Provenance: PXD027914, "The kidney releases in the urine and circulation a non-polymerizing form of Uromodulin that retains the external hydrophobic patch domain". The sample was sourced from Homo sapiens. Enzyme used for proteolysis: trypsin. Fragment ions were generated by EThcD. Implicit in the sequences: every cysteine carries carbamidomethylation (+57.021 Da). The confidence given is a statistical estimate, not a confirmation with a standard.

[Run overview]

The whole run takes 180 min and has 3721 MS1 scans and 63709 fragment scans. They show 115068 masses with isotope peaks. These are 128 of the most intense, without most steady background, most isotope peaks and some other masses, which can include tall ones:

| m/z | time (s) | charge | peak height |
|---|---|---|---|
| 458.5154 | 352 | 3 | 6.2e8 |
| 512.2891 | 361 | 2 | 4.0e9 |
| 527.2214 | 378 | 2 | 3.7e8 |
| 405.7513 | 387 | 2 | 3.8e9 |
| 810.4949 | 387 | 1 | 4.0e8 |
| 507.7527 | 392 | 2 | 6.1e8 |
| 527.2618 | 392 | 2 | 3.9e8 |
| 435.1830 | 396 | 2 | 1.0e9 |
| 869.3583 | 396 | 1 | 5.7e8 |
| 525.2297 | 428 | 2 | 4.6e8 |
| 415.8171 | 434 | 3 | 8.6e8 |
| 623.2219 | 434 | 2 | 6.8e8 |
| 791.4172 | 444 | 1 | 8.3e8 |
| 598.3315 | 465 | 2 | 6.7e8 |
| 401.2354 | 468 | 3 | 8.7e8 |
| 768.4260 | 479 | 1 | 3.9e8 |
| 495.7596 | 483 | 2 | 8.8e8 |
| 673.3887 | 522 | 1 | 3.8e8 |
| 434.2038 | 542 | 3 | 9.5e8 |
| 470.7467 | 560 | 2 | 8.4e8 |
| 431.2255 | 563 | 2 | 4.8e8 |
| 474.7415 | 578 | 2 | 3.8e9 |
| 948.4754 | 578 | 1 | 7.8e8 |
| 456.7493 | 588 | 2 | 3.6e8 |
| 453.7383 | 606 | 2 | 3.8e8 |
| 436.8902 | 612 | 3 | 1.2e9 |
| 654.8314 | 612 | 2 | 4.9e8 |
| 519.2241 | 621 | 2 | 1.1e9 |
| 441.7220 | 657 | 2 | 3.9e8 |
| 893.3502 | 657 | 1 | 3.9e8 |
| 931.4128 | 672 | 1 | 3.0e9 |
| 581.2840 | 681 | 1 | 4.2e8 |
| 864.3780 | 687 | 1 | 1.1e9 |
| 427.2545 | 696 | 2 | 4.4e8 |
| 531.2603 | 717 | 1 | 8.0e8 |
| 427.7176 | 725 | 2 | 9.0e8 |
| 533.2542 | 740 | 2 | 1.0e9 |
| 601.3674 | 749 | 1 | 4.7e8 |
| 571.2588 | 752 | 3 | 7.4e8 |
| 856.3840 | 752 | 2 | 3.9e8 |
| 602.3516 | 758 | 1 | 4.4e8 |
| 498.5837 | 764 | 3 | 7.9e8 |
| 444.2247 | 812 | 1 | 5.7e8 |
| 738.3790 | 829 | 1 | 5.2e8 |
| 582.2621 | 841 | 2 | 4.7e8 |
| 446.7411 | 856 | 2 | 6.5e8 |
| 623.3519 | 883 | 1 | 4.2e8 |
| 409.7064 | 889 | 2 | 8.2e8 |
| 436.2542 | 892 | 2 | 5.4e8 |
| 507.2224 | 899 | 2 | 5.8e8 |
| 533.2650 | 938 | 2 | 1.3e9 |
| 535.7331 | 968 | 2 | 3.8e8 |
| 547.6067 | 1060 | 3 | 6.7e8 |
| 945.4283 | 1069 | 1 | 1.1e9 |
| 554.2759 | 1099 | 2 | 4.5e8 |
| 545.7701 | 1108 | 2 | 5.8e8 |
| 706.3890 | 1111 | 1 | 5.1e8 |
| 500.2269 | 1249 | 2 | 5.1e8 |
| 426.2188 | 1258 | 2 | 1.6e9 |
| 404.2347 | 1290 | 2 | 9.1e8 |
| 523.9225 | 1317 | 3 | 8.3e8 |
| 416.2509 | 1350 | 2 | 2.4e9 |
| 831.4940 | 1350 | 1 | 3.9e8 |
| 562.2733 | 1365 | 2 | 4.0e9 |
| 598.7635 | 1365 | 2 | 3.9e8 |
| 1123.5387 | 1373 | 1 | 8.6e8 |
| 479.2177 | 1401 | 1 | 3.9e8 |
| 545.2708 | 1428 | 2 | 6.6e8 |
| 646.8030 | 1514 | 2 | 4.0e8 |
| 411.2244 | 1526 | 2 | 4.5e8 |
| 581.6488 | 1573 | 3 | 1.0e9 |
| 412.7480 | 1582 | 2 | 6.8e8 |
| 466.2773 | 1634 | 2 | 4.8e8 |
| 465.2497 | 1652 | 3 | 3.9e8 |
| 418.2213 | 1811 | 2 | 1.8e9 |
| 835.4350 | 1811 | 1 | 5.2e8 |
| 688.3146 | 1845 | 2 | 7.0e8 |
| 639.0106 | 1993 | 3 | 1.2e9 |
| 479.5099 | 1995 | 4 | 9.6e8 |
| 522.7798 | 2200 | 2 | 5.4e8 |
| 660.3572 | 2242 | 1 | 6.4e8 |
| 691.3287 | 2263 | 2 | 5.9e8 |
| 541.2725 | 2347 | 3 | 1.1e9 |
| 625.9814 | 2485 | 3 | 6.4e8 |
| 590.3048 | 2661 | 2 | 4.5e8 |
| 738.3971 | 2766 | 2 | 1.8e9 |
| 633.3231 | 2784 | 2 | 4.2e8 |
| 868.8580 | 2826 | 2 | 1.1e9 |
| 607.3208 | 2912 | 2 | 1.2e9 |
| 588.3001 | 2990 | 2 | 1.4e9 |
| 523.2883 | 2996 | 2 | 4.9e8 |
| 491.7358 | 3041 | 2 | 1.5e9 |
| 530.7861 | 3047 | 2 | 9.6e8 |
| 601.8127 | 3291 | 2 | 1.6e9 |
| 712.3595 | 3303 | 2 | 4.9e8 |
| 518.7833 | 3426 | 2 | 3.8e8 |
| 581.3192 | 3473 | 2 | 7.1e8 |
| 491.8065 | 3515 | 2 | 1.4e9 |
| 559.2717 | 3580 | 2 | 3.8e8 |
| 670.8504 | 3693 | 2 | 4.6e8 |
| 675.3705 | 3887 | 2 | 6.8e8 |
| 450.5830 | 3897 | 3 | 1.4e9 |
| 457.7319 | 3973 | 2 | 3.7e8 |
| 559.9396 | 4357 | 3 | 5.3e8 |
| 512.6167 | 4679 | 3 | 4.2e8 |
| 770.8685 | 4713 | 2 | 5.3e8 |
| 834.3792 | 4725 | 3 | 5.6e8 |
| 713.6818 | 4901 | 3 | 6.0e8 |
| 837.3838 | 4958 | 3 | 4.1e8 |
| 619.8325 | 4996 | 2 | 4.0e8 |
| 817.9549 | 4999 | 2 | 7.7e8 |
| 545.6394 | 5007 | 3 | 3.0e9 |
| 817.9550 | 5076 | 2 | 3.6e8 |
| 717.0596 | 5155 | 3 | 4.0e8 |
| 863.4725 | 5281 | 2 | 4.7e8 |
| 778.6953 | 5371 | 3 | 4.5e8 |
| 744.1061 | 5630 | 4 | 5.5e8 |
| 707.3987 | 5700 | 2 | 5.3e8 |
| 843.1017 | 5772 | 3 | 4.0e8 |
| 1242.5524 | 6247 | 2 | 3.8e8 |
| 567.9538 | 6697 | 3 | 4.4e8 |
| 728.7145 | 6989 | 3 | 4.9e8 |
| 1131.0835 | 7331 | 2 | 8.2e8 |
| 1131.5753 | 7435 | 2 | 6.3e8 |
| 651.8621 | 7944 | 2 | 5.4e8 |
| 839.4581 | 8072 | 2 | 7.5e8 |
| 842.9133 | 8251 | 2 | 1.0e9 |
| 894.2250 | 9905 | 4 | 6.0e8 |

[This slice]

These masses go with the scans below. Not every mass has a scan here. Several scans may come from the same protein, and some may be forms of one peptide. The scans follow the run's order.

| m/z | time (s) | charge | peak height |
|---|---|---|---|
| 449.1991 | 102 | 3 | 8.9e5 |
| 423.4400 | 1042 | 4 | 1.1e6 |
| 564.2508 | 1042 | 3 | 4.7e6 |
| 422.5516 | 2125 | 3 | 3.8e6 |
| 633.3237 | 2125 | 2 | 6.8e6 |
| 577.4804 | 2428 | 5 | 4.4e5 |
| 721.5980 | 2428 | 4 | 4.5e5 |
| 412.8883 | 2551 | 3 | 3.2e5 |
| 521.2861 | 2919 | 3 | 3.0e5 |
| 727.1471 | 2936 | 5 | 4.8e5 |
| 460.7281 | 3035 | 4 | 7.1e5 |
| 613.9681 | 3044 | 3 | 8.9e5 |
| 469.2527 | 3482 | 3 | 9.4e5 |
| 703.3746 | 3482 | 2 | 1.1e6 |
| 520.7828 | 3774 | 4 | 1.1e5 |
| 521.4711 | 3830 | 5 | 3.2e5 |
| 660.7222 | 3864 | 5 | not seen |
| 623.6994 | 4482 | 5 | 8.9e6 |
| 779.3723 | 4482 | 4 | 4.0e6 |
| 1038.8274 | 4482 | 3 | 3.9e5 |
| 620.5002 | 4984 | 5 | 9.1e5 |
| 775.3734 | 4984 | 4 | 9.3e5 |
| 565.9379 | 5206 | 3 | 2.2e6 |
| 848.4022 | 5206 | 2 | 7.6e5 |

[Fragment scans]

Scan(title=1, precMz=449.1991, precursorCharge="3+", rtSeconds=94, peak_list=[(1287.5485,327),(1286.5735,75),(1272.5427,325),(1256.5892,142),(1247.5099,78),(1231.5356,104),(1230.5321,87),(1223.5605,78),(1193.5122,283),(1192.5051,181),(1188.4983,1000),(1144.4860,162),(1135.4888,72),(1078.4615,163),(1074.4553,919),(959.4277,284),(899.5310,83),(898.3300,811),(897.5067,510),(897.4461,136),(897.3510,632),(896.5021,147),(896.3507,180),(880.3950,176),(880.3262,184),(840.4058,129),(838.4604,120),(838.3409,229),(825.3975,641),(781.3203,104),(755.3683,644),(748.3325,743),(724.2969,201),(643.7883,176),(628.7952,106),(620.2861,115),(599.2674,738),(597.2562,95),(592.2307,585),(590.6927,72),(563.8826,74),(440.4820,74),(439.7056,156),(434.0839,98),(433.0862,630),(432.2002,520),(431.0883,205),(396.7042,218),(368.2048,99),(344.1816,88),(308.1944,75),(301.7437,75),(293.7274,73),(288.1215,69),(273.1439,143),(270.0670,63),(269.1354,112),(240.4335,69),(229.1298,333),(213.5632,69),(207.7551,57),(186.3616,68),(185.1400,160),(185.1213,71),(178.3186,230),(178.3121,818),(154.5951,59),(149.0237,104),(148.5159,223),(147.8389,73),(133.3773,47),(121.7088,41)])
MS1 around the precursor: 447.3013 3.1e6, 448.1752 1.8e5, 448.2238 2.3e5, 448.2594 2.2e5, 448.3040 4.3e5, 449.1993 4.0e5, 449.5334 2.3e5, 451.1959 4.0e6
Best match: HNYCRNPDNR
Match probability: 99%
From: Urokinase-type plasminogen activator (PLAU, P00749)
Fragment matches: 273.1439 (z2) | 599.2674 (z5) | 755.3683 (z6) | 1078.4615 (z8) | 1192.5051 (z9) | 269.1354 (c2) | 432.2002 (c3) | 592.2307 (c4) | 748.3325 (c5) | 959.4277 (c7) | 1074.4553 (c8) | 1188.4983 (c9) | 1193.5122 (z9+H) | 368.2048 (RNP internal)

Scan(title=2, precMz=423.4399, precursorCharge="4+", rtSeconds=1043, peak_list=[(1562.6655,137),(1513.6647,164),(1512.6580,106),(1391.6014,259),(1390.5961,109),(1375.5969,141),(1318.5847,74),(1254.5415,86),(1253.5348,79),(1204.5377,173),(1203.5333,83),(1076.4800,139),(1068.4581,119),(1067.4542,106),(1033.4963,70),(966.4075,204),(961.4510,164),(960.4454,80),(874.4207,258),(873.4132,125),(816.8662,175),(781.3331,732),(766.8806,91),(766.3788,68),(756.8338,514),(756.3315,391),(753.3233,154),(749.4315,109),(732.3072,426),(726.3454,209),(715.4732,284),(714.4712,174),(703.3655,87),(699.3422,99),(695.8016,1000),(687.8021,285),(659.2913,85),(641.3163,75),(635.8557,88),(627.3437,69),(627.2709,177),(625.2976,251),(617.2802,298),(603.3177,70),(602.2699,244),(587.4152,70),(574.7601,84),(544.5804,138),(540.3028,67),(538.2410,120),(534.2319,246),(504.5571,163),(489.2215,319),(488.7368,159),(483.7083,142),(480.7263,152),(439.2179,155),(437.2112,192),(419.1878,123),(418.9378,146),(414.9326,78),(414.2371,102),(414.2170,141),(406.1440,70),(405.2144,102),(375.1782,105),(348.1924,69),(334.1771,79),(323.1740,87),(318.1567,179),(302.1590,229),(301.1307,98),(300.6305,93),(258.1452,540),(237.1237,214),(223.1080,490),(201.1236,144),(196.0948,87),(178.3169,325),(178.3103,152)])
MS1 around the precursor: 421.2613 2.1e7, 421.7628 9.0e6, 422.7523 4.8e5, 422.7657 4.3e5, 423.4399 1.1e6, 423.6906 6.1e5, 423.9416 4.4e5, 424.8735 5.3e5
Best match: YHGNAGDSFTWHNGK
Match probability: 99%
From: Angiopoietin-related protein 2 (ANGPTL2, Q9UKU9)
Fragment matches: 641.3163 (y5) | 488.7368 (y8(2+)) | 574.7601 (y10(2+)) | 302.1590 (z3) | 439.2179 (z4) | 625.2976 (z5) | 726.3454 (z6) | 873.4132 (z7) | 437.2112 (z7(2+)) | 960.4454 (z8) | 480.7263 (z8(2+)) | 538.2410 (z9(2+)) | 1203.5333 (z11) | 602.2699 (z11(2+)) | 659.2913 (z12(2+)) | 687.8021 (z13(2+)) | 756.3315 (z14(2+)) | 504.5571 (z14(3+)) | 301.1307 (b2) | 300.6305 (b6(2+)) | 318.1567 (c2) | 375.1782 (c3) | 489.2215 (c4) | 617.2802 (c6) | 732.3072 (c7) | 966.4075 (c9) | 483.7083 (c9(2+)) | 1067.4542 (c10) | 534.2319 (c10(2+)) | 1253.5348 (c11) | 627.2709 (c11(2+)) | 781.3331 (c14(2+)) | 874.4207 (z7+H) | 961.4510 (z8+H) | 1076.4800 (z9+H) | 1204.5377 (z11+H) | 1318.5847 (z12+H) | 1375.5969 (z13+H) | 1512.6580 (z14+H) | 418.9378 (precursor-H2O(4+)) | 419.1878 (precursor-NH3(4+)) | 756.8338 (z14(2+) M+1) | 1068.4581 (c10 M+1) | 1254.5415 (c11 M+1) | 1513.6647 (z14+H M+1)

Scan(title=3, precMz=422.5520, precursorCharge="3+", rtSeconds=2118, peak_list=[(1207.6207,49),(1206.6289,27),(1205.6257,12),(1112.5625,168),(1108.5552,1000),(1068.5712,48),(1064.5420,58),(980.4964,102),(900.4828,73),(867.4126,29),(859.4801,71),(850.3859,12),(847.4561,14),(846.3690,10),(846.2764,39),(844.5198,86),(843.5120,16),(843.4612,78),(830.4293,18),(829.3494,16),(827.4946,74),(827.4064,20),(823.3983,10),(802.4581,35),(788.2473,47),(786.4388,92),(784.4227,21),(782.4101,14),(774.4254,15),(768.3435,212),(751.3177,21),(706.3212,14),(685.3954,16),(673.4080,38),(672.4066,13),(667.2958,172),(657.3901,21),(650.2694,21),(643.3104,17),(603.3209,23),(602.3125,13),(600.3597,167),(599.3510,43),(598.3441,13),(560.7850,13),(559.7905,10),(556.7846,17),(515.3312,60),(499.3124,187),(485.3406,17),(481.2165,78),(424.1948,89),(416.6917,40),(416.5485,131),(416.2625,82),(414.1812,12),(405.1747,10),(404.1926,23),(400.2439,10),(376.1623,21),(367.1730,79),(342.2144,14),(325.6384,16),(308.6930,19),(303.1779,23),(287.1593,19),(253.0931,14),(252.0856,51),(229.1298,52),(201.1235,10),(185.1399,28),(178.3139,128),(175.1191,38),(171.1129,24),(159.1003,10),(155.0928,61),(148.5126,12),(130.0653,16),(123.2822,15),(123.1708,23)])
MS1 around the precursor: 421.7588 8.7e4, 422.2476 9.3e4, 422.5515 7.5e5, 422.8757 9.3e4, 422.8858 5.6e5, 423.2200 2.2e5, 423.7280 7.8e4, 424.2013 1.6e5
Best match: HDPGGWTVIQR
Match probability: 99%
From: Angiopoietin-related protein 2 (ANGPTL2, Q9UKU9)
Fragment matches: 175.1191 (y1) | 303.1779 (y2) | 416.2625 (y3) | 515.3312 (y4) | 308.6930 (y5(2+)) | 802.4581 (y6) | 859.4801 (y7) | 159.1003 (z1) | 287.1593 (z2) | 400.2439 (z3) | 499.3124 (z4) | 600.3597 (z5) | 786.4388 (z6) | 843.4612 (z7) | 900.4828 (z8) | 1112.5625 (z10) | 556.7846 (z10(2+)) | 253.0931 (b2) | 650.2694 (b6) | 325.6384 (b6(2+)) | 751.3177 (b7) | 376.1623 (b7(2+)) | 850.3859 (b8) | 155.0928 (c1) | 367.1730 (c3) | 424.1948 (c4) | 481.2165 (c5) | 667.2958 (c6) | 768.3435 (c7) | 867.4126 (c8) | 980.4964 (c9) | 1108.5552 (c10) | 599.3510 (y5-NH3) | 416.6917 (b8-H2O(2+)) | 416.5485 (precursor-H2O(3+)) | 201.1235 (TV internal)

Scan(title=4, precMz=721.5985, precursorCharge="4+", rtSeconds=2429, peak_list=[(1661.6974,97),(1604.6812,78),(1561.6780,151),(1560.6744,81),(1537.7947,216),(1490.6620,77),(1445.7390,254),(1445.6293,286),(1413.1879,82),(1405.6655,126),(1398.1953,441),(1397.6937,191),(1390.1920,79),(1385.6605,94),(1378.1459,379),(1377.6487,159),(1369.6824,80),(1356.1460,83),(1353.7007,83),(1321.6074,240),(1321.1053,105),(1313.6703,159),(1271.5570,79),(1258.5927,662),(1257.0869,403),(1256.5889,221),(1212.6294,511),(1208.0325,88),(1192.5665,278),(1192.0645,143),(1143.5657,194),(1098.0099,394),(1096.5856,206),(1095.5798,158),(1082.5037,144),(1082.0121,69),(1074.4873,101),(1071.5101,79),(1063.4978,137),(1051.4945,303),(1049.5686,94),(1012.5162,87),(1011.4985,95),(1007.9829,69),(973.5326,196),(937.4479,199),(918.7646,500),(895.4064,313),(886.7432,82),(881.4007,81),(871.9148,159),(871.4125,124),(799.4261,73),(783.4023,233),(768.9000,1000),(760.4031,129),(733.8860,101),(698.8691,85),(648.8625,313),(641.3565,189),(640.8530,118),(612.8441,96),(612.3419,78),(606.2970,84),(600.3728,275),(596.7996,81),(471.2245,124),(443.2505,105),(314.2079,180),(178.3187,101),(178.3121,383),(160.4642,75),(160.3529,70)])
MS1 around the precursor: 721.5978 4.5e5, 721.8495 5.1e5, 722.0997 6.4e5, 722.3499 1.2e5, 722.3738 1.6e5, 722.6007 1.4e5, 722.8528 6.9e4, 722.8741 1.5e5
Best match: LLVQECM(ox)VHDCADGKKPSSPPEELK
Match probability: 99%
From: Urokinase-type plasminogen activator (PLAU, P00749)
Fragment matches: 799.4261 (y7) | 648.8625 (y12(2+)) | 783.4023 (z7) | 1095.5798 (z10) | 612.3419 (z11(2+)) | 640.8530 (z12(2+)) | 733.8860 (z14(2+)) | 871.4125 (z16(2+)) | 1271.5570 (z22(2+)) | 600.3728 (c5) | 760.4031 (c6) | 1143.5657 (c9) | 1258.5927 (c10) | 1604.6812 (c13) | 1661.6974 (c14) | 895.4064 (c15(2+)) | 1007.9829 (c17(2+)) | 1051.4945 (c18(2+)) | 1192.0645 (c21(2+)) | 1256.5889 (c22(2+)) | 1321.1053 (c23(2+)) | 1377.6487 (c24(2+)) | 918.7646 (c24(3+)) | 1096.5856 (z10+H) | 612.8441 (z11(2+) M+1) | 871.9148 (z16(2+) M+1) | 1192.5665 (c21(2+) M+1) | 1257.0869 (c22(2+) M+1) | 1321.6074 (c23(2+) M+1) | 1378.1459 (c24(2+) M+1)

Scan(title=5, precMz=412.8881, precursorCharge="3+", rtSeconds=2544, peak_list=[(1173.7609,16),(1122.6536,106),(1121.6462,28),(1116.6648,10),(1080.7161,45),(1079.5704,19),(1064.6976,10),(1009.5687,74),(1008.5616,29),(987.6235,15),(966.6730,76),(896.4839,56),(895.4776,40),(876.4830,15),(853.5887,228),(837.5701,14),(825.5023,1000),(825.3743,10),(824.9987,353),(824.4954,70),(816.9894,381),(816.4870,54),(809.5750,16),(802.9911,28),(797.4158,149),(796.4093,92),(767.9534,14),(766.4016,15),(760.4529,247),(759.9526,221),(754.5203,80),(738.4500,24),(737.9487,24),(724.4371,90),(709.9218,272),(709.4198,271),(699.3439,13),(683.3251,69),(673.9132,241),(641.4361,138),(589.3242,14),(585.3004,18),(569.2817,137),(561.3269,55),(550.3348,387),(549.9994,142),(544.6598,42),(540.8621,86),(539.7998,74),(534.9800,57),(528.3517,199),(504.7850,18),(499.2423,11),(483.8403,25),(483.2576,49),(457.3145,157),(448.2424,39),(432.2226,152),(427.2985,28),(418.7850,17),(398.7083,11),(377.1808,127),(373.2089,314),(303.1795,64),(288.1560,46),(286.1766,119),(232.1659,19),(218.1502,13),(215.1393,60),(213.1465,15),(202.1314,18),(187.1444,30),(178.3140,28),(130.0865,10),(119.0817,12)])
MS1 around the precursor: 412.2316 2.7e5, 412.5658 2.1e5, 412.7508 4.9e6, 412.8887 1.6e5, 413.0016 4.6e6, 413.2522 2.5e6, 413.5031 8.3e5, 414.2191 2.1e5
Best match: WTGHIPGDVVR
Match probability: 90%
From: Protein-tyrosine sulfotransferase 2 (TPST2, O60704)
Fragment matches: 876.4830 (z8) | 499.2423 (c4) | 766.4016 (c7) | 1079.5704 (c10)

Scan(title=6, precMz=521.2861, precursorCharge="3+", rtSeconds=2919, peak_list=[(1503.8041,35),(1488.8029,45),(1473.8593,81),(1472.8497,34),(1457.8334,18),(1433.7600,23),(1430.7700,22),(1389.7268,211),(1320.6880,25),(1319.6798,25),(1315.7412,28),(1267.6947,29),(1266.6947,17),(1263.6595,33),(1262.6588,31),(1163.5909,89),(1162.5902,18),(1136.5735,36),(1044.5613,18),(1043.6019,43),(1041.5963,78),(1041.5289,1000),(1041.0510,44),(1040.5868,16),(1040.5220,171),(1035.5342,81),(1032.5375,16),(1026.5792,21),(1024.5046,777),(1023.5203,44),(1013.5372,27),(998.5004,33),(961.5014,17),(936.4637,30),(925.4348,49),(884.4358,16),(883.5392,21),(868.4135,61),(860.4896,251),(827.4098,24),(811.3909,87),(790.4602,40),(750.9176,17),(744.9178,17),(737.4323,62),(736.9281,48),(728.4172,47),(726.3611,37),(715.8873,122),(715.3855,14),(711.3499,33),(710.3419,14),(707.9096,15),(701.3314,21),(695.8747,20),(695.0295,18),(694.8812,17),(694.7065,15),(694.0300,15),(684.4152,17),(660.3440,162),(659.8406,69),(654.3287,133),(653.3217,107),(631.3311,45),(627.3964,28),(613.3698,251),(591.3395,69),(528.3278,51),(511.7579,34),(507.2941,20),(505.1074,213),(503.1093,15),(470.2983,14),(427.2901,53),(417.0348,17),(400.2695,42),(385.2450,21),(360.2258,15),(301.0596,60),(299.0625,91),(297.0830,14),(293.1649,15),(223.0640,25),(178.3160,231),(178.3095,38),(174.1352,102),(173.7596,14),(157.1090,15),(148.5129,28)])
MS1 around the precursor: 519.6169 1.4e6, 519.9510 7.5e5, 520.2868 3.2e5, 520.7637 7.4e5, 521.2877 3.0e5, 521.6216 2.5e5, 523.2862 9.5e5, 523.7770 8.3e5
Best match: RRPWCYVQVGLK
Match probability: 99%
From: Urokinase-type plasminogen activator (PLAU, P00749)
Fragment matches: 400.2695 (z4) | 528.3278 (z5) | 627.3964 (z6) | 790.4602 (z7) | 1136.5735 (z9) | 1389.7268 (z11) | 157.1090 (b2(2+)) | 174.1352 (c1) | 427.2901 (c3) | 613.3698 (c4) | 936.4637 (c6) | 1035.5342 (c7) | 1163.5909 (c8) | 1262.6588 (c9) | 1319.6798 (c10) | 660.3440 (c10(2+)) | 1162.5902 (c8-H) | 1263.6595 (c9 M+1) | 1320.6880 (c10 M+1)

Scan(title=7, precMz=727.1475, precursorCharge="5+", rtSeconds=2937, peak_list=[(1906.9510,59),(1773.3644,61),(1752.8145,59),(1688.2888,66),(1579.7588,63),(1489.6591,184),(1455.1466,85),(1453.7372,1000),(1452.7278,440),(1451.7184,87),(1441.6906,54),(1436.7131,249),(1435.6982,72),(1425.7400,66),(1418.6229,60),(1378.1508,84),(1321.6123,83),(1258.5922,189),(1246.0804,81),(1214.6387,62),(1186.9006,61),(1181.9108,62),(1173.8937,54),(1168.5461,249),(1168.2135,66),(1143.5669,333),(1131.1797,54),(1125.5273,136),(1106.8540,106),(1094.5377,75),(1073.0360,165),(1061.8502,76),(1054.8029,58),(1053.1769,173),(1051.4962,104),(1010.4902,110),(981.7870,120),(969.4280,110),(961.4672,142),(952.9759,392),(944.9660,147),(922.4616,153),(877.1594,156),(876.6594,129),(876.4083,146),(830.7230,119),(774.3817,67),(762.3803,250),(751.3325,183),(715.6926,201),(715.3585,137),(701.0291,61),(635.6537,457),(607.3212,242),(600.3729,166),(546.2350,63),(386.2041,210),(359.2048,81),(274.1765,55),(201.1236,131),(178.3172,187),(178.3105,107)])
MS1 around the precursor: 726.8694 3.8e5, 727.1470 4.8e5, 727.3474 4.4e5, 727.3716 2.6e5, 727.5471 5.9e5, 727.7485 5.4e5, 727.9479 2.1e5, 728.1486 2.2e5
Against scan 4, this peptide measures about 748.34 Da heavier. Recurring here: that scan's c5, c9, c10 and c18(2+). Shifted by that mass, divided by the ion's charge: that scan's c24(3+) to 1168.2135 (c30(3+) here).
Best match: LLVQECM(ox)VHDCADGKKPSSPPEELKFQCGQK
Match probability: 90%
From: Urokinase-type plasminogen activator (PLAU, P00749)
Fragment matches: 774.3817 (y13(2+)) | 751.3325 (z6) | 922.4616 (z16(2+)) | 715.3585 (z19(3+)) | 830.7230 (z22(3+)) | 876.4083 (z23(3+)) | 1054.8029 (z27(3+)) | 600.3729 (c5) | 1143.5669 (c9) | 1258.5922 (c10) | 1418.6229 (c11) | 1489.6591 (c12) | 1051.4962 (c18(2+)) | 1441.6906 (c25(2+)) | 961.4672 (c25(3+)) | 1010.4902 (c26(3+)) | 1053.1769 (c27(3+)) | 1125.5273 (c29(3+)) | 1168.2135 (c30(3+)) | 715.6926 (z19(3+) M+1) | 1168.5461 (c30(3+) M+1)

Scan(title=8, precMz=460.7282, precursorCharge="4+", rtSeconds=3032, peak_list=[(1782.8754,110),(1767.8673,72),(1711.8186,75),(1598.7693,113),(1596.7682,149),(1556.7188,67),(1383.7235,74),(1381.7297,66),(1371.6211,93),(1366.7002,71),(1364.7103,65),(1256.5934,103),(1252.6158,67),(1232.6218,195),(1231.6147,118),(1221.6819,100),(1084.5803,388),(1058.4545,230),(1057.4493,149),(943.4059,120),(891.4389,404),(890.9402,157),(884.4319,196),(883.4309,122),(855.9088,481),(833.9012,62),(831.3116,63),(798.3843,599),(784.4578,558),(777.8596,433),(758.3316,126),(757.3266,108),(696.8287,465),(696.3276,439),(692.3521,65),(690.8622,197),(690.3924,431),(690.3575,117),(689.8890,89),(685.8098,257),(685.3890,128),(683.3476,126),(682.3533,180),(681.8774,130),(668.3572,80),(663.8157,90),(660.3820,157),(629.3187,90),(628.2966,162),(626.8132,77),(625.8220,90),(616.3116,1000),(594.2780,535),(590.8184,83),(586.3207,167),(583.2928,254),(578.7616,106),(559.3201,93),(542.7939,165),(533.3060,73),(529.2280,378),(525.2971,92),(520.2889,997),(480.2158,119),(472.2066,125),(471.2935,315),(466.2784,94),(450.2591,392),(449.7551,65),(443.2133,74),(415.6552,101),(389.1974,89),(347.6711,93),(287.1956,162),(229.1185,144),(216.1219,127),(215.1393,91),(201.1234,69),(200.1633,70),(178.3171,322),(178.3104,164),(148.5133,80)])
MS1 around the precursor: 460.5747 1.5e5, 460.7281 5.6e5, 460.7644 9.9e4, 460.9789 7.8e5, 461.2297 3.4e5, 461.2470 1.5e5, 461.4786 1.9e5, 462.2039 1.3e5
Best match: LDKPDVVNWM(ox)CYRK
Match probability: 99%
From: Phosphatidylcholine-sterol acyltransferase (LCAT, P04180)
Fragment matches: 466.2784 (y3) | 480.2158 (y6(2+)) | 287.1956 (z2) | 450.2591 (z3) | 757.3266 (z5) | 943.4059 (z6) | 472.2066 (z6(2+)) | 1057.4493 (z7) | 529.2280 (z7(2+)) | 578.7616 (z8(2+)) | 628.2966 (z9(2+)) | 685.8098 (z10(2+)) | 798.3843 (z12(2+)) | 229.1185 (b2) | 668.3572 (b6) | 471.2935 (c4) | 586.3207 (c5) | 685.3890 (c6) | 784.4578 (c7) | 449.7551 (c8(2+)) | 1084.5803 (c9) | 542.7939 (c9(2+)) | 1231.6147 (c10) | 616.3116 (c10(2+)) | 696.3276 (c11(2+)) | 777.8596 (c12(2+)) | 855.9088 (c13(2+)) | 758.3316 (z5+H) | 1058.4545 (z7+H) | 1256.5934 (z9+H) | 1371.6211 (z10+H) | 1596.7682 (z12+H) | 201.1234 (a2) | 696.8287 (c11(2+) M+1)

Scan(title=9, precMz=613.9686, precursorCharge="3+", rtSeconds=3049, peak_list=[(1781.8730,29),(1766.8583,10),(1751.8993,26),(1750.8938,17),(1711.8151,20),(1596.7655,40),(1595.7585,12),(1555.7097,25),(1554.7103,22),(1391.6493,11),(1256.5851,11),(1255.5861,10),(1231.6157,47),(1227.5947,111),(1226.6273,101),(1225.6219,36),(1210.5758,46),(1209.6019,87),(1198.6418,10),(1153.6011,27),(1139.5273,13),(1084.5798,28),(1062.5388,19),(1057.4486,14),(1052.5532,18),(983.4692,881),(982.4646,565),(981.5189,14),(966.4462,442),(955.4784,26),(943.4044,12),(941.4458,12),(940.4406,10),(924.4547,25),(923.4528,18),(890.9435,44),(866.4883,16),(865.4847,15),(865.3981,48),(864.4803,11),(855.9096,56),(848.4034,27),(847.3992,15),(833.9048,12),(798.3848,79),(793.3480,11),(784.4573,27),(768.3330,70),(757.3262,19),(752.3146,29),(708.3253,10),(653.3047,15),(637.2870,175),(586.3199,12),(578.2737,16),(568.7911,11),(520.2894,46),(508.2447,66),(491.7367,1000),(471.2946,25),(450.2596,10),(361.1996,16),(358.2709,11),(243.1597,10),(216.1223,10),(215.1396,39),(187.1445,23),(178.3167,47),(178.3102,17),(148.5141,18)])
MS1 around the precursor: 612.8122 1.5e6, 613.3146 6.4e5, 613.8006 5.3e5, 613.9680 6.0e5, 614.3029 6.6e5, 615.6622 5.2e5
The same neutral mass as scan 8, in a different charge state and at about the same time. Shared peaks include scan 8's c9, c10, c13(2+), z3, z5, z6, z7 and z12(2+).
Best match: LDKPDVVNWM(ox)CYRK
Match probability: 90%
From: Phosphatidylcholine-sterol acyltransferase (LCAT, P04180)
Fragment matches: 450.2596 (z3) | 757.3262 (z5) | 943.4044 (z6) | 1057.4486 (z7) | 1255.5861 (z9) | 1595.7585 (z12) | 798.3848 (z12(2+)) | 847.3992 (b13(2+)) | 471.2946 (c4) | 586.3199 (c5) | 784.4573 (c7) | 1084.5798 (c9) | 1231.6157 (c10) | 1391.6493 (c11) | 1554.7103 (c12) | 855.9096 (c13(2+)) | 1256.5851 (z9+H) | 1596.7655 (z12+H) | 1555.7097 (c12 M+1)

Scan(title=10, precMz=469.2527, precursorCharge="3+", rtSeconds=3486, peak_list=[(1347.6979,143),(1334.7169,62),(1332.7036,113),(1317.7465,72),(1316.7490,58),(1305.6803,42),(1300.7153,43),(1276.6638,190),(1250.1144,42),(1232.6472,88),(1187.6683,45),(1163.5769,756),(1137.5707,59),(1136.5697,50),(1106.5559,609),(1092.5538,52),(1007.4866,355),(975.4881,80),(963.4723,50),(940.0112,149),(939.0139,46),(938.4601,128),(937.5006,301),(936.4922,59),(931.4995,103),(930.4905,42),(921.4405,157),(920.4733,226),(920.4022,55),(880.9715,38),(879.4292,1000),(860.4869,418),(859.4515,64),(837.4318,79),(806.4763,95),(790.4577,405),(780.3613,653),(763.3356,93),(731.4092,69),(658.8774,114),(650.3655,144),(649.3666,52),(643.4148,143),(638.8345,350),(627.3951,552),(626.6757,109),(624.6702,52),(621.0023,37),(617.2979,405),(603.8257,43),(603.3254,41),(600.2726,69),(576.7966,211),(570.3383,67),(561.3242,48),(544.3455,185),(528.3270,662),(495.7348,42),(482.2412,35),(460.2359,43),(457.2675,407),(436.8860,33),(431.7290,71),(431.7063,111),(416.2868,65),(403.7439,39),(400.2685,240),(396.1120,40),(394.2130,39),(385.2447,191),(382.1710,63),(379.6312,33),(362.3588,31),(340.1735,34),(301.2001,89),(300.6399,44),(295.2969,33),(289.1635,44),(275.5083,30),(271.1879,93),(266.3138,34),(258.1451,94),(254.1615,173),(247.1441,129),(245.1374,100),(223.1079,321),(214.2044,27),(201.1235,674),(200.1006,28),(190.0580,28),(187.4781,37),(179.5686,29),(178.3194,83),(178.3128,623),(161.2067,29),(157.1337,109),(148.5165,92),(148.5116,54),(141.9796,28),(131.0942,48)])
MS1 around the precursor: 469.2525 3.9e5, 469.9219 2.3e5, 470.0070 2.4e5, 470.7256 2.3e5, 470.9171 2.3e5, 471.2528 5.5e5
Compared with scan 6, this peptide measures about 156.10 Da lighter. The peaks in common include scan 6's z4, z5, z6, z7 and z9. Shifted by that mass: scan 6's c3 to 271.1879 (c2 here), c4 to 457.2675 (c3 here), c6 to 780.3613 (c5 here), c7 to 879.4292 (c6 here), c8 to 1007.4866 (c7 here).
Best match: RPWCYVQVGLK
Match probability: 99%
From: Urokinase-type plasminogen activator (PLAU, P00749)
Fragment matches: 416.2868 (y4) | 544.3455 (y5) | 643.4148 (y6) | 806.4763 (y7) | 403.7439 (y7(2+)) | 576.7966 (y9(2+)) | 131.0942 (z1) | 301.2001 (z3) | 400.2685 (z4) | 528.3270 (z5) | 627.3951 (z6) | 790.4577 (z7) | 1136.5697 (z9) | 254.1615 (b2) | 600.2726 (b4) | 300.6399 (b4(2+)) | 763.3356 (b5) | 382.1710 (b5(2+)) | 431.7063 (b6(2+)) | 495.7348 (b7(2+)) | 271.1879 (c2) | 457.2675 (c3) | 617.2979 (c4) | 780.3613 (c5) | 879.4292 (c6) | 1007.4866 (c7) | 1106.5559 (c8) | 1163.5769 (c9) | 1276.6638 (c10) | 638.8345 (c10(2+)) | 1137.5707 (z9+H)

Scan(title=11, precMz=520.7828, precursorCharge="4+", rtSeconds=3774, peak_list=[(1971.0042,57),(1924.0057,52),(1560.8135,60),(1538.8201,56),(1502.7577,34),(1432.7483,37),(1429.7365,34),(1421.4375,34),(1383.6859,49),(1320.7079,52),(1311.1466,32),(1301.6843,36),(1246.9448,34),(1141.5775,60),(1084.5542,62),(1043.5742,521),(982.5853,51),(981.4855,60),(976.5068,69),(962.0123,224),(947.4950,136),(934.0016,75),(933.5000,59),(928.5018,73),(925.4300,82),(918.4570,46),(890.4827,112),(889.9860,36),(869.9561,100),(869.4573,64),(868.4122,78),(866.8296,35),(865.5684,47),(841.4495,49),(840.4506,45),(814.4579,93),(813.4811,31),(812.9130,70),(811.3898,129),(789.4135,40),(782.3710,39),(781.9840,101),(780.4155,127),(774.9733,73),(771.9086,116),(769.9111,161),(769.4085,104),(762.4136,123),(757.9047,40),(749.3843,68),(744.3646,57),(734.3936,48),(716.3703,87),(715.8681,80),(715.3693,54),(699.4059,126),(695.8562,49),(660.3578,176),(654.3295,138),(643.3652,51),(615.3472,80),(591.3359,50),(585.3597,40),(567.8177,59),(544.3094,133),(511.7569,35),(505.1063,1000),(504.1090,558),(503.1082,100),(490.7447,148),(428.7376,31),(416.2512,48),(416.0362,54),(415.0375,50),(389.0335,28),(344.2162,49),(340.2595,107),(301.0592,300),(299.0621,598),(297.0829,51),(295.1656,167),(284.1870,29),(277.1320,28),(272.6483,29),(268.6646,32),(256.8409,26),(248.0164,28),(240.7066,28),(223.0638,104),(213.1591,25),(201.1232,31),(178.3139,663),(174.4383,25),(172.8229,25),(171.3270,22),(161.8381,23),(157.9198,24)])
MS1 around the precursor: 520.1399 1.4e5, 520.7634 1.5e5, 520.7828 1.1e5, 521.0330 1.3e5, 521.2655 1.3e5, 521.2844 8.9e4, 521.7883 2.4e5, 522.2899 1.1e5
Best match: IGDLQAFQGHGAGNLAGLKGR
Match probability: 99%
From: Amino acid transporter heavy chain SLC3A2 (SLC3A2, P08195)
Fragment matches: 841.4495 (y17(2+)) | 344.2162 (z3) | 585.3597 (z6) | 567.8177 (z12(2+)) | 660.3578 (z14(2+)) | 769.4085 (z16(2+)) | 889.9860 (z18(2+)) | 416.2512 (c4) | 544.3094 (c5) | 615.3472 (c6) | 762.4136 (c7) | 890.4827 (c8) | 947.4950 (c9) | 1084.5542 (c10) | 1141.5775 (c11) | 1383.6859 (c14) | 812.9130 (c17(2+)) | 869.4573 (c18(2+)) | 933.5000 (c19(2+)) | 962.0123 (c20(2+)) | 1320.7079 (z14+H) | 1538.8201 (z16+H) | 769.9111 (z16(2+) M+1) | 869.9561 (c18(2+) M+1) | 934.0016 (c19(2+) M+1)

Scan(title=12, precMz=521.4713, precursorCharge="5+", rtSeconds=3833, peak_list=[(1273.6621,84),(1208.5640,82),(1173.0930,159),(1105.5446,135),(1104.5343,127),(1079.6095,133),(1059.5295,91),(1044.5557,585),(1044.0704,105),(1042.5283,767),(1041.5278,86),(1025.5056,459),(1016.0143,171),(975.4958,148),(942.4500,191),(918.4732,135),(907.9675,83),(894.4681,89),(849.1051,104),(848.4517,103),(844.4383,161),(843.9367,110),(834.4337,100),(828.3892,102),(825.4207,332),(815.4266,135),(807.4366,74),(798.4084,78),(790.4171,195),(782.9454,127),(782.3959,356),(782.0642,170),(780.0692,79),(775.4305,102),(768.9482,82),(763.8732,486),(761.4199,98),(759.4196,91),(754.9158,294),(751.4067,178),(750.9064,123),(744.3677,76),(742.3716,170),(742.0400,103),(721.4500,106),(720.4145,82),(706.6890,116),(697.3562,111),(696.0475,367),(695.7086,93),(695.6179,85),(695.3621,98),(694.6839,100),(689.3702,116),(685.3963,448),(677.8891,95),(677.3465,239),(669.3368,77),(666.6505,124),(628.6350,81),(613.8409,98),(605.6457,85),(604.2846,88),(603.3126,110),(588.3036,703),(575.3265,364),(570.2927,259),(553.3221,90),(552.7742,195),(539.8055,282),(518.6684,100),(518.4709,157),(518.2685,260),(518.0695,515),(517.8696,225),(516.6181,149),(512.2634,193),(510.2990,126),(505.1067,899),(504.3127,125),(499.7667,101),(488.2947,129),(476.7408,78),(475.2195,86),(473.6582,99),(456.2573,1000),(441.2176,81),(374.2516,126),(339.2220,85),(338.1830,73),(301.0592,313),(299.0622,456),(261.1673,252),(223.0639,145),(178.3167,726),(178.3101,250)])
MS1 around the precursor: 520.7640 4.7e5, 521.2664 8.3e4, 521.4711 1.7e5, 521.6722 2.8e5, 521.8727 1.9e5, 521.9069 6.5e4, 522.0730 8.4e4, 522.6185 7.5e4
Best match: SRLNSNTQGEM(ox)KFEVENLILHK
Match probability: 99%
From: Urokinase-type plasminogen activator (PLAU, P00749)
Fragment matches: 685.3963 (y11(2+)) | 721.4500 (z6) | 539.8055 (z9(2+)) | 750.9064 (z12(2+)) | 815.4266 (z13(2+)) | 843.9367 (z14(2+)) | 907.9675 (z15(2+)) | 605.6457 (z15(3+)) | 677.3465 (z17(3+)) | 744.3677 (z19(3+)) | 782.0642 (z20(3+)) | 261.1673 (c2) | 374.2516 (c3) | 488.2947 (c4) | 575.3265 (c5) | 689.3702 (c6) | 790.4171 (c7) | 918.4732 (c8) | 975.4958 (c9) | 1104.5343 (c10) | 552.7742 (c10(2+)) | 763.8732 (c13(2+)) | 828.3892 (c14(2+)) | 942.4500 (c16(2+)) | 628.6350 (c16(3+)) | 666.6505 (c17(3+)) | 742.0400 (c19(3+)) | 825.4207 (c21(3+)) | 1079.6095 (z9+H) | 517.8696 (precursor-H2O(5+)) | 518.0695 (precursor-NH3(5+)) | 518.2685 (precursor-NH3(5+) M+1) | 518.4709 (precursor-NH3(5+) M+2) | 518.6684 (precursor-NH3(5+) M+3) | 742.3716 (c19(3+) M+1) | 751.4067 (z12(2+) M+1) | 782.3959 (z20(3+) M+1) | 844.4383 (z14(2+) M+1) | 1105.5446 (c10 M+1)

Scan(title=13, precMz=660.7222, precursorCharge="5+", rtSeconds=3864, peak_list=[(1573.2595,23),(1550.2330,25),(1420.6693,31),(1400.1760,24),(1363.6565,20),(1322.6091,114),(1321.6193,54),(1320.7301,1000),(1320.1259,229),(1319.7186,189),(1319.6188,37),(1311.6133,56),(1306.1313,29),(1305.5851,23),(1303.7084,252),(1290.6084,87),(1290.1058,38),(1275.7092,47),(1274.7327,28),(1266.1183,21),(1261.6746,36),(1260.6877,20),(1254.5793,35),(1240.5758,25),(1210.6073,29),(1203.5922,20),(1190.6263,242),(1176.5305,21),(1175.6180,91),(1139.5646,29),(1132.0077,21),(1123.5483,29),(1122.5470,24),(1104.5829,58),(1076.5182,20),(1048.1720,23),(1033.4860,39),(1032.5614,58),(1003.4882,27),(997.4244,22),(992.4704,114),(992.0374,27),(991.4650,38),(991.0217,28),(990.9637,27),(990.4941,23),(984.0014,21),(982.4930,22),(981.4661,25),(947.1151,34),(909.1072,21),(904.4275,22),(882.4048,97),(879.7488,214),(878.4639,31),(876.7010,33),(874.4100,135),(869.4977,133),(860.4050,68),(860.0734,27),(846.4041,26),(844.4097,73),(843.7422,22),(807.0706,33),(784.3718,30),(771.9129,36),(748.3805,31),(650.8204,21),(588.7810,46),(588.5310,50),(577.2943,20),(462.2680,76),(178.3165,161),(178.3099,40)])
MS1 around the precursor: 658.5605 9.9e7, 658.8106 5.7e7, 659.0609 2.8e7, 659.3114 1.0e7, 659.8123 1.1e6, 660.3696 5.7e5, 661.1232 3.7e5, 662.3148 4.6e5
Best match: GKASTDTM(ox)GRPCLPWNSATVLQQTYHAHR
Match probability: 90%
From: Urokinase-type plasminogen activator (PLAU, P00749)
Fragment matches: 748.3805 (z13(2+)) | 807.0706 (z20(3+)) | 947.1151 (z24(3+)) | 1033.4860 (z27(3+)) | 462.2680 (c5) | 577.2943 (c6) | 882.4048 (c9) | 846.4041 (c15(2+)) | 1048.1720 (c28(3+))

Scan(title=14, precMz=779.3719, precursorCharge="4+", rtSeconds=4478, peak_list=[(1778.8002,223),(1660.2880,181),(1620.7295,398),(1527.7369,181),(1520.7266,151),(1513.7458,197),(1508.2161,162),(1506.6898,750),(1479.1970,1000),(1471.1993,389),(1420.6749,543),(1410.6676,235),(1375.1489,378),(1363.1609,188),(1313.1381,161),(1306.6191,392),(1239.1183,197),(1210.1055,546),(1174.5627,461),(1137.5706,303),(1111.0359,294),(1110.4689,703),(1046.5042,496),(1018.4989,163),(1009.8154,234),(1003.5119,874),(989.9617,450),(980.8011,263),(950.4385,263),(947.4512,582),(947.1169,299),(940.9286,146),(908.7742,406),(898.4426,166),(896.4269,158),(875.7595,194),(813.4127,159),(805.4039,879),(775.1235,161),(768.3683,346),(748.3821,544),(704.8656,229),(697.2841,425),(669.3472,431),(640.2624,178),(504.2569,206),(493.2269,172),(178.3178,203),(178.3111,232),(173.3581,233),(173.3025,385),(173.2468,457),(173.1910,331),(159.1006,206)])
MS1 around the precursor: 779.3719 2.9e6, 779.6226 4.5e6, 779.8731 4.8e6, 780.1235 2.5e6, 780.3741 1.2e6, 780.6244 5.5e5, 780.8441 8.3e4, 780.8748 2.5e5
Compared with scan 13, the neutral mass is about 185.12 Da lighter. Recurring here: that scan's z13(2+) and z24(3+). Moved by the same mass: that scan's c9 to 697.2841 (c7 here).
Best match: ASTDTM(ox)GRPCLPWNSATVLQQTYHAHR
Match probability: 99%
From: Urokinase-type plasminogen activator (PLAU, P00749)
Fragment matches: 813.4127 (y14(2+)) | 159.1006 (z1) | 504.2569 (z4) | 768.3683 (z6) | 896.4269 (z7) | 1137.5706 (z9) | 669.3472 (z11(2+)) | 704.8656 (z12(2+)) | 748.3821 (z13(2+)) | 805.4039 (z14(2+)) | 898.4426 (z15(2+)) | 1003.5119 (z17(2+)) | 1210.1055 (z20(2+)) | 908.7742 (z23(3+)) | 947.1169 (z24(3+)) | 1009.8154 (z26(3+)) | 493.2269 (c5) | 640.2624 (c6) | 697.2841 (c7) | 950.4385 (c9) | 1110.4689 (c10) | 1506.6898 (c13) | 1620.7295 (c14) | 1778.8002 (c16) | 989.9617 (c18(2+)) | 1046.5042 (c19(2+)) | 1174.5627 (c21(2+)) | 1306.6191 (c23(2+)) | 1375.1489 (c24(2+)) | 1410.6676 (c25(2+)) | 1479.1970 (c26(2+)) | 775.1235 (precursor-NH3(4+)) | 947.4512 (z24(3+) M+1)

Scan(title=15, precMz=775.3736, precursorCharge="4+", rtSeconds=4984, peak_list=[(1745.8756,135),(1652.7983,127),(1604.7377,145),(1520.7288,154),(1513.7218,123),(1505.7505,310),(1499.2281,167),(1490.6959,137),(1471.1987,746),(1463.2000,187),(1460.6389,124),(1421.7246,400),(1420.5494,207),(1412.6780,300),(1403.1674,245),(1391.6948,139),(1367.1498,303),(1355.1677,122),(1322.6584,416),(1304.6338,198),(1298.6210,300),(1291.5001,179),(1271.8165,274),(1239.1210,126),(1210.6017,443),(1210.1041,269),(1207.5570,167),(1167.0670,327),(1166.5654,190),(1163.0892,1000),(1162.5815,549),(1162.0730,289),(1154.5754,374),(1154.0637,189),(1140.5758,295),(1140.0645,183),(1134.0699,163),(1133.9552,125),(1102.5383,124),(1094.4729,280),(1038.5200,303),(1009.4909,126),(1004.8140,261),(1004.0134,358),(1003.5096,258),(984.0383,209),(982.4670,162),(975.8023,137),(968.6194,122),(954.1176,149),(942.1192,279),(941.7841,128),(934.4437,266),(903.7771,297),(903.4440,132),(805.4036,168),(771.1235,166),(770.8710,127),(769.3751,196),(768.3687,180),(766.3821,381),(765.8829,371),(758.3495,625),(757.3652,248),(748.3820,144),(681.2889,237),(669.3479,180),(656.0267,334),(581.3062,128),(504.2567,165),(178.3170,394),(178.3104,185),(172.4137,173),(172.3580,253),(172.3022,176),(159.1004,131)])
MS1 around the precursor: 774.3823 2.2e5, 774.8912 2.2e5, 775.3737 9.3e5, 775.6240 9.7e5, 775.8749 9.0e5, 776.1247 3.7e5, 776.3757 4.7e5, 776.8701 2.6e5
Against scan 14, the neutral mass is about 15.99 Da lighter. Shared peaks include scan 14's z1, z4, z6, z11(2+), z13(2+), z14(2+), z17(2+) and z20(2+). Moved by the same mass: scan 14's c7 to 681.2889, c9 to 934.4437, c10 to 1094.4729, c13 to 1490.6959, c14 to 1604.7377.
Best match: ASTDTMGRPCLPWNSATVLQQTYHAHR
Match probability: 99%
From: Urokinase-type plasminogen activator (PLAU, P00749)
Fragment matches: 1140.0645 (y19(2+)) | 159.1004 (z1) | 504.2567 (z4) | 768.3687 (z6) | 669.3479 (z11(2+)) | 748.3820 (z13(2+)) | 805.4036 (z14(2+)) | 1003.5096 (z17(2+)) | 1210.1041 (z20(2+)) | 903.4440 (z23(3+)) | 941.7841 (z24(3+)) | 681.2889 (c7) | 934.4437 (c9) | 1094.4729 (c10) | 1207.5570 (c11) | 1490.6959 (c13) | 1604.7377 (c14) | 1102.5383 (c20(2+)) | 1166.5654 (c21(2+)) | 1298.6210 (c23(2+)) | 1367.1498 (c24(2+)) | 1471.1987 (c26(2+)) | 766.3821 (y6-H2O) | 769.3751 (z6+H) | 770.8710 (precursor-H2O(4+)) | 771.1235 (precursor-NH3(4+)) | 903.7771 (z23(3+) M+1) | 942.1192 (z24(3+) M+1) | 1004.0134 (z17(2+) M+1) | 1140.5758 (y19(2+) M+1) | 1167.0670 (c21(2+) M+1) | 1210.6017 (z20(2+) M+1)

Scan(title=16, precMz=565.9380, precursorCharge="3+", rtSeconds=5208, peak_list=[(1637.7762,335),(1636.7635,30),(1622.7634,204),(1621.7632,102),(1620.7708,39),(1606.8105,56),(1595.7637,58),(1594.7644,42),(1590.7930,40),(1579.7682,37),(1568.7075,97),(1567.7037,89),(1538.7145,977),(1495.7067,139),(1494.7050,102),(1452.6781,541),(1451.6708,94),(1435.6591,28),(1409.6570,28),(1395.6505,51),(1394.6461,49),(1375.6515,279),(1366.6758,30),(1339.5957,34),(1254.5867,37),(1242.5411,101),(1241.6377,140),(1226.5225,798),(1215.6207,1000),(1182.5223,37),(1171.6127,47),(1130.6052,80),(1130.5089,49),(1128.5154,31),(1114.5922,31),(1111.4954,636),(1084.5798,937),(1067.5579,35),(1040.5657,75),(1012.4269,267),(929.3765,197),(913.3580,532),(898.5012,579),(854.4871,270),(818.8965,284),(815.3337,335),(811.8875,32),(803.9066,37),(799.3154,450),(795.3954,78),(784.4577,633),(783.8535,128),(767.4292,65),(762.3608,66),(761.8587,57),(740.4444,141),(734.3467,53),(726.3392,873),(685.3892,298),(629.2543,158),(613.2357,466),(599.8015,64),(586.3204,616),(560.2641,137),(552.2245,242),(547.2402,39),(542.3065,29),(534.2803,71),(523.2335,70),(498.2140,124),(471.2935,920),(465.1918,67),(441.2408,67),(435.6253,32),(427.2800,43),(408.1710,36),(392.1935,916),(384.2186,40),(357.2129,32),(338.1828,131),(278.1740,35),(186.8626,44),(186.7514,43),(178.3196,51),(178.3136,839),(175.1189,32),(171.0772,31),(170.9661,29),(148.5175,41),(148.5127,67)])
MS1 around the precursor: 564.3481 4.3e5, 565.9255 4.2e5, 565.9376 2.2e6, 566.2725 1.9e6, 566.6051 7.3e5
Compared with scan 8, the neutral mass is about 144.09 Da lighter. The peaks in common include scan 8's c4, c5, c6, c7 and c9. Shifted by that mass, divided by the ion's charge: scan 8's y6(2+) to 408.1710 (y5(2+) here), z5 to 613.2357 (z4 here), z6 to 799.3154 (z5 here), z7 to 913.3580 (z6 here), z12(2+) to 726.3392 (z11(2+) here).
Best match: LDKPDVVNWMCYR
Match probability: 99%
From: Phosphatidylcholine-sterol acyltransferase (LCAT, P04180)
Fragment matches: 175.1189 (y1) | 338.1828 (y2) | 498.2140 (y3) | 629.2543 (y4) | 815.3337 (y5) | 408.1710 (y5(2+)) | 929.3765 (y6) | 465.1918 (y6(2+)) | 1242.5411 (y9) | 1339.5957 (y10) | 734.3467 (y11(2+)) | 613.2357 (z4) | 799.3154 (z5) | 913.3580 (z6) | 1012.4269 (z7) | 1111.4954 (z8) | 1226.5225 (z9) | 1451.6708 (z11) | 726.3392 (z11(2+)) | 783.8535 (z12(2+)) | 357.2129 (b3) | 767.4292 (b7) | 384.2186 (b7(2+)) | 441.2408 (b8(2+)) | 1067.5579 (b9) | 534.2803 (b9(2+)) | 599.8015 (b10(2+)) | 471.2935 (c4) | 586.3204 (c5) | 685.3892 (c6) | 784.4577 (c7) | 898.5012 (c8) | 1084.5798 (c9) | 1215.6207 (c10) | 1375.6515 (c11) | 1538.7145 (c12) | 1452.6781 (z11+H) | 1567.7037 (z12+H) | 560.2641 (precursor-NH3(3+)) | 1568.7075 (z12+H M+1)

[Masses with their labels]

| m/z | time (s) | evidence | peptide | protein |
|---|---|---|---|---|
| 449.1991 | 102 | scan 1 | HNYCRNPDNR | PLAU |
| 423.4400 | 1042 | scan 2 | YHGNAGDSFTWHNGK | ANGPTL2 |
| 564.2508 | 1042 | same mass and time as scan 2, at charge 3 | YHGNAGDSFTWHNGK | ANGPTL2 |
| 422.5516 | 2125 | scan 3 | HDPGGWTVIQR | ANGPTL2 |
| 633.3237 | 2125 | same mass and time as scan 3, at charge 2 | HDPGGWTVIQR | ANGPTL2 |
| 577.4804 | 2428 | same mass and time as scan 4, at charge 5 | LLVQECM(ox)VHDCADGKKPSSPPEELK | PLAU |
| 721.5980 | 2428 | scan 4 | LLVQECM(ox)VHDCADGKKPSSPPEELK | PLAU |
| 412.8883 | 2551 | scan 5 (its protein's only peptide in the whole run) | WTGHIPGDVVR | TPST2 (rests on one peptide) |
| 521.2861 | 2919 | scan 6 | RRPWCYVQVGLK | PLAU |
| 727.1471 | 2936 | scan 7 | LLVQECM(ox)VHDCADGKKPSSPPEELKFQCGQK | PLAU |
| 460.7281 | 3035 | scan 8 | LDKPDVVNWM(ox)CYRK | LCAT |
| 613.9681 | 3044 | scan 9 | LDKPDVVNWM(ox)CYRK | LCAT |
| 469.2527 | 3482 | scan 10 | RPWCYVQVGLK | PLAU |
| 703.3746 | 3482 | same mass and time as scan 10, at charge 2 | RPWCYVQVGLK | PLAU |
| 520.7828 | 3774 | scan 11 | IGDLQAFQGHGAGNLAGLKGR | SLC3A2 |
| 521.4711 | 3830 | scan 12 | SRLNSNTQGEM(ox)KFEVENLILHK | PLAU |
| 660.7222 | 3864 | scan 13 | GKASTDTM(ox)GRPCLPWNSATVLQQTYHAHR | PLAU |
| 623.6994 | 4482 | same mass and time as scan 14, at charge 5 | ASTDTM(ox)GRPCLPWNSATVLQQTYHAHR | PLAU |
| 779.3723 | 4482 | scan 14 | ASTDTM(ox)GRPCLPWNSATVLQQTYHAHR | PLAU |
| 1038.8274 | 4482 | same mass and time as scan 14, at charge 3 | ASTDTM(ox)GRPCLPWNSATVLQQTYHAHR | PLAU |
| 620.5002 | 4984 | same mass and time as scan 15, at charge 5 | ASTDTMGRPCLPWNSATVLQQTYHAHR | PLAU |
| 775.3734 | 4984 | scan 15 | ASTDTMGRPCLPWNSATVLQQTYHAHR | PLAU |
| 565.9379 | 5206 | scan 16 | LDKPDVVNWMCYR | LCAT |
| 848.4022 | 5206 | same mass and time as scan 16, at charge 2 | LDKPDVVNWMCYR | LCAT |

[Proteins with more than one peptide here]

- Scans 1, 4, 6, 7, 10, 12, 13, 14 and 15: 8 peptides of Urokinase-type plasminogen activator (PLAU, P00749). These scans cover residues 80-108, 119-171 and 242-263 of its 431 residues.
- Scans 2 and 3: 2 peptides of Angiopoietin-related protein 2 (ANGPTL2, Q9UKU9). These scans cover residues 311-321 and 400-414 of its 493 residues.
- Scans 8, 9 and 16: 2 peptides of Phosphatidylcholine-sterol acyltransferase (LCAT, P04180). These scans cover residues 64-77 of its 440 residues.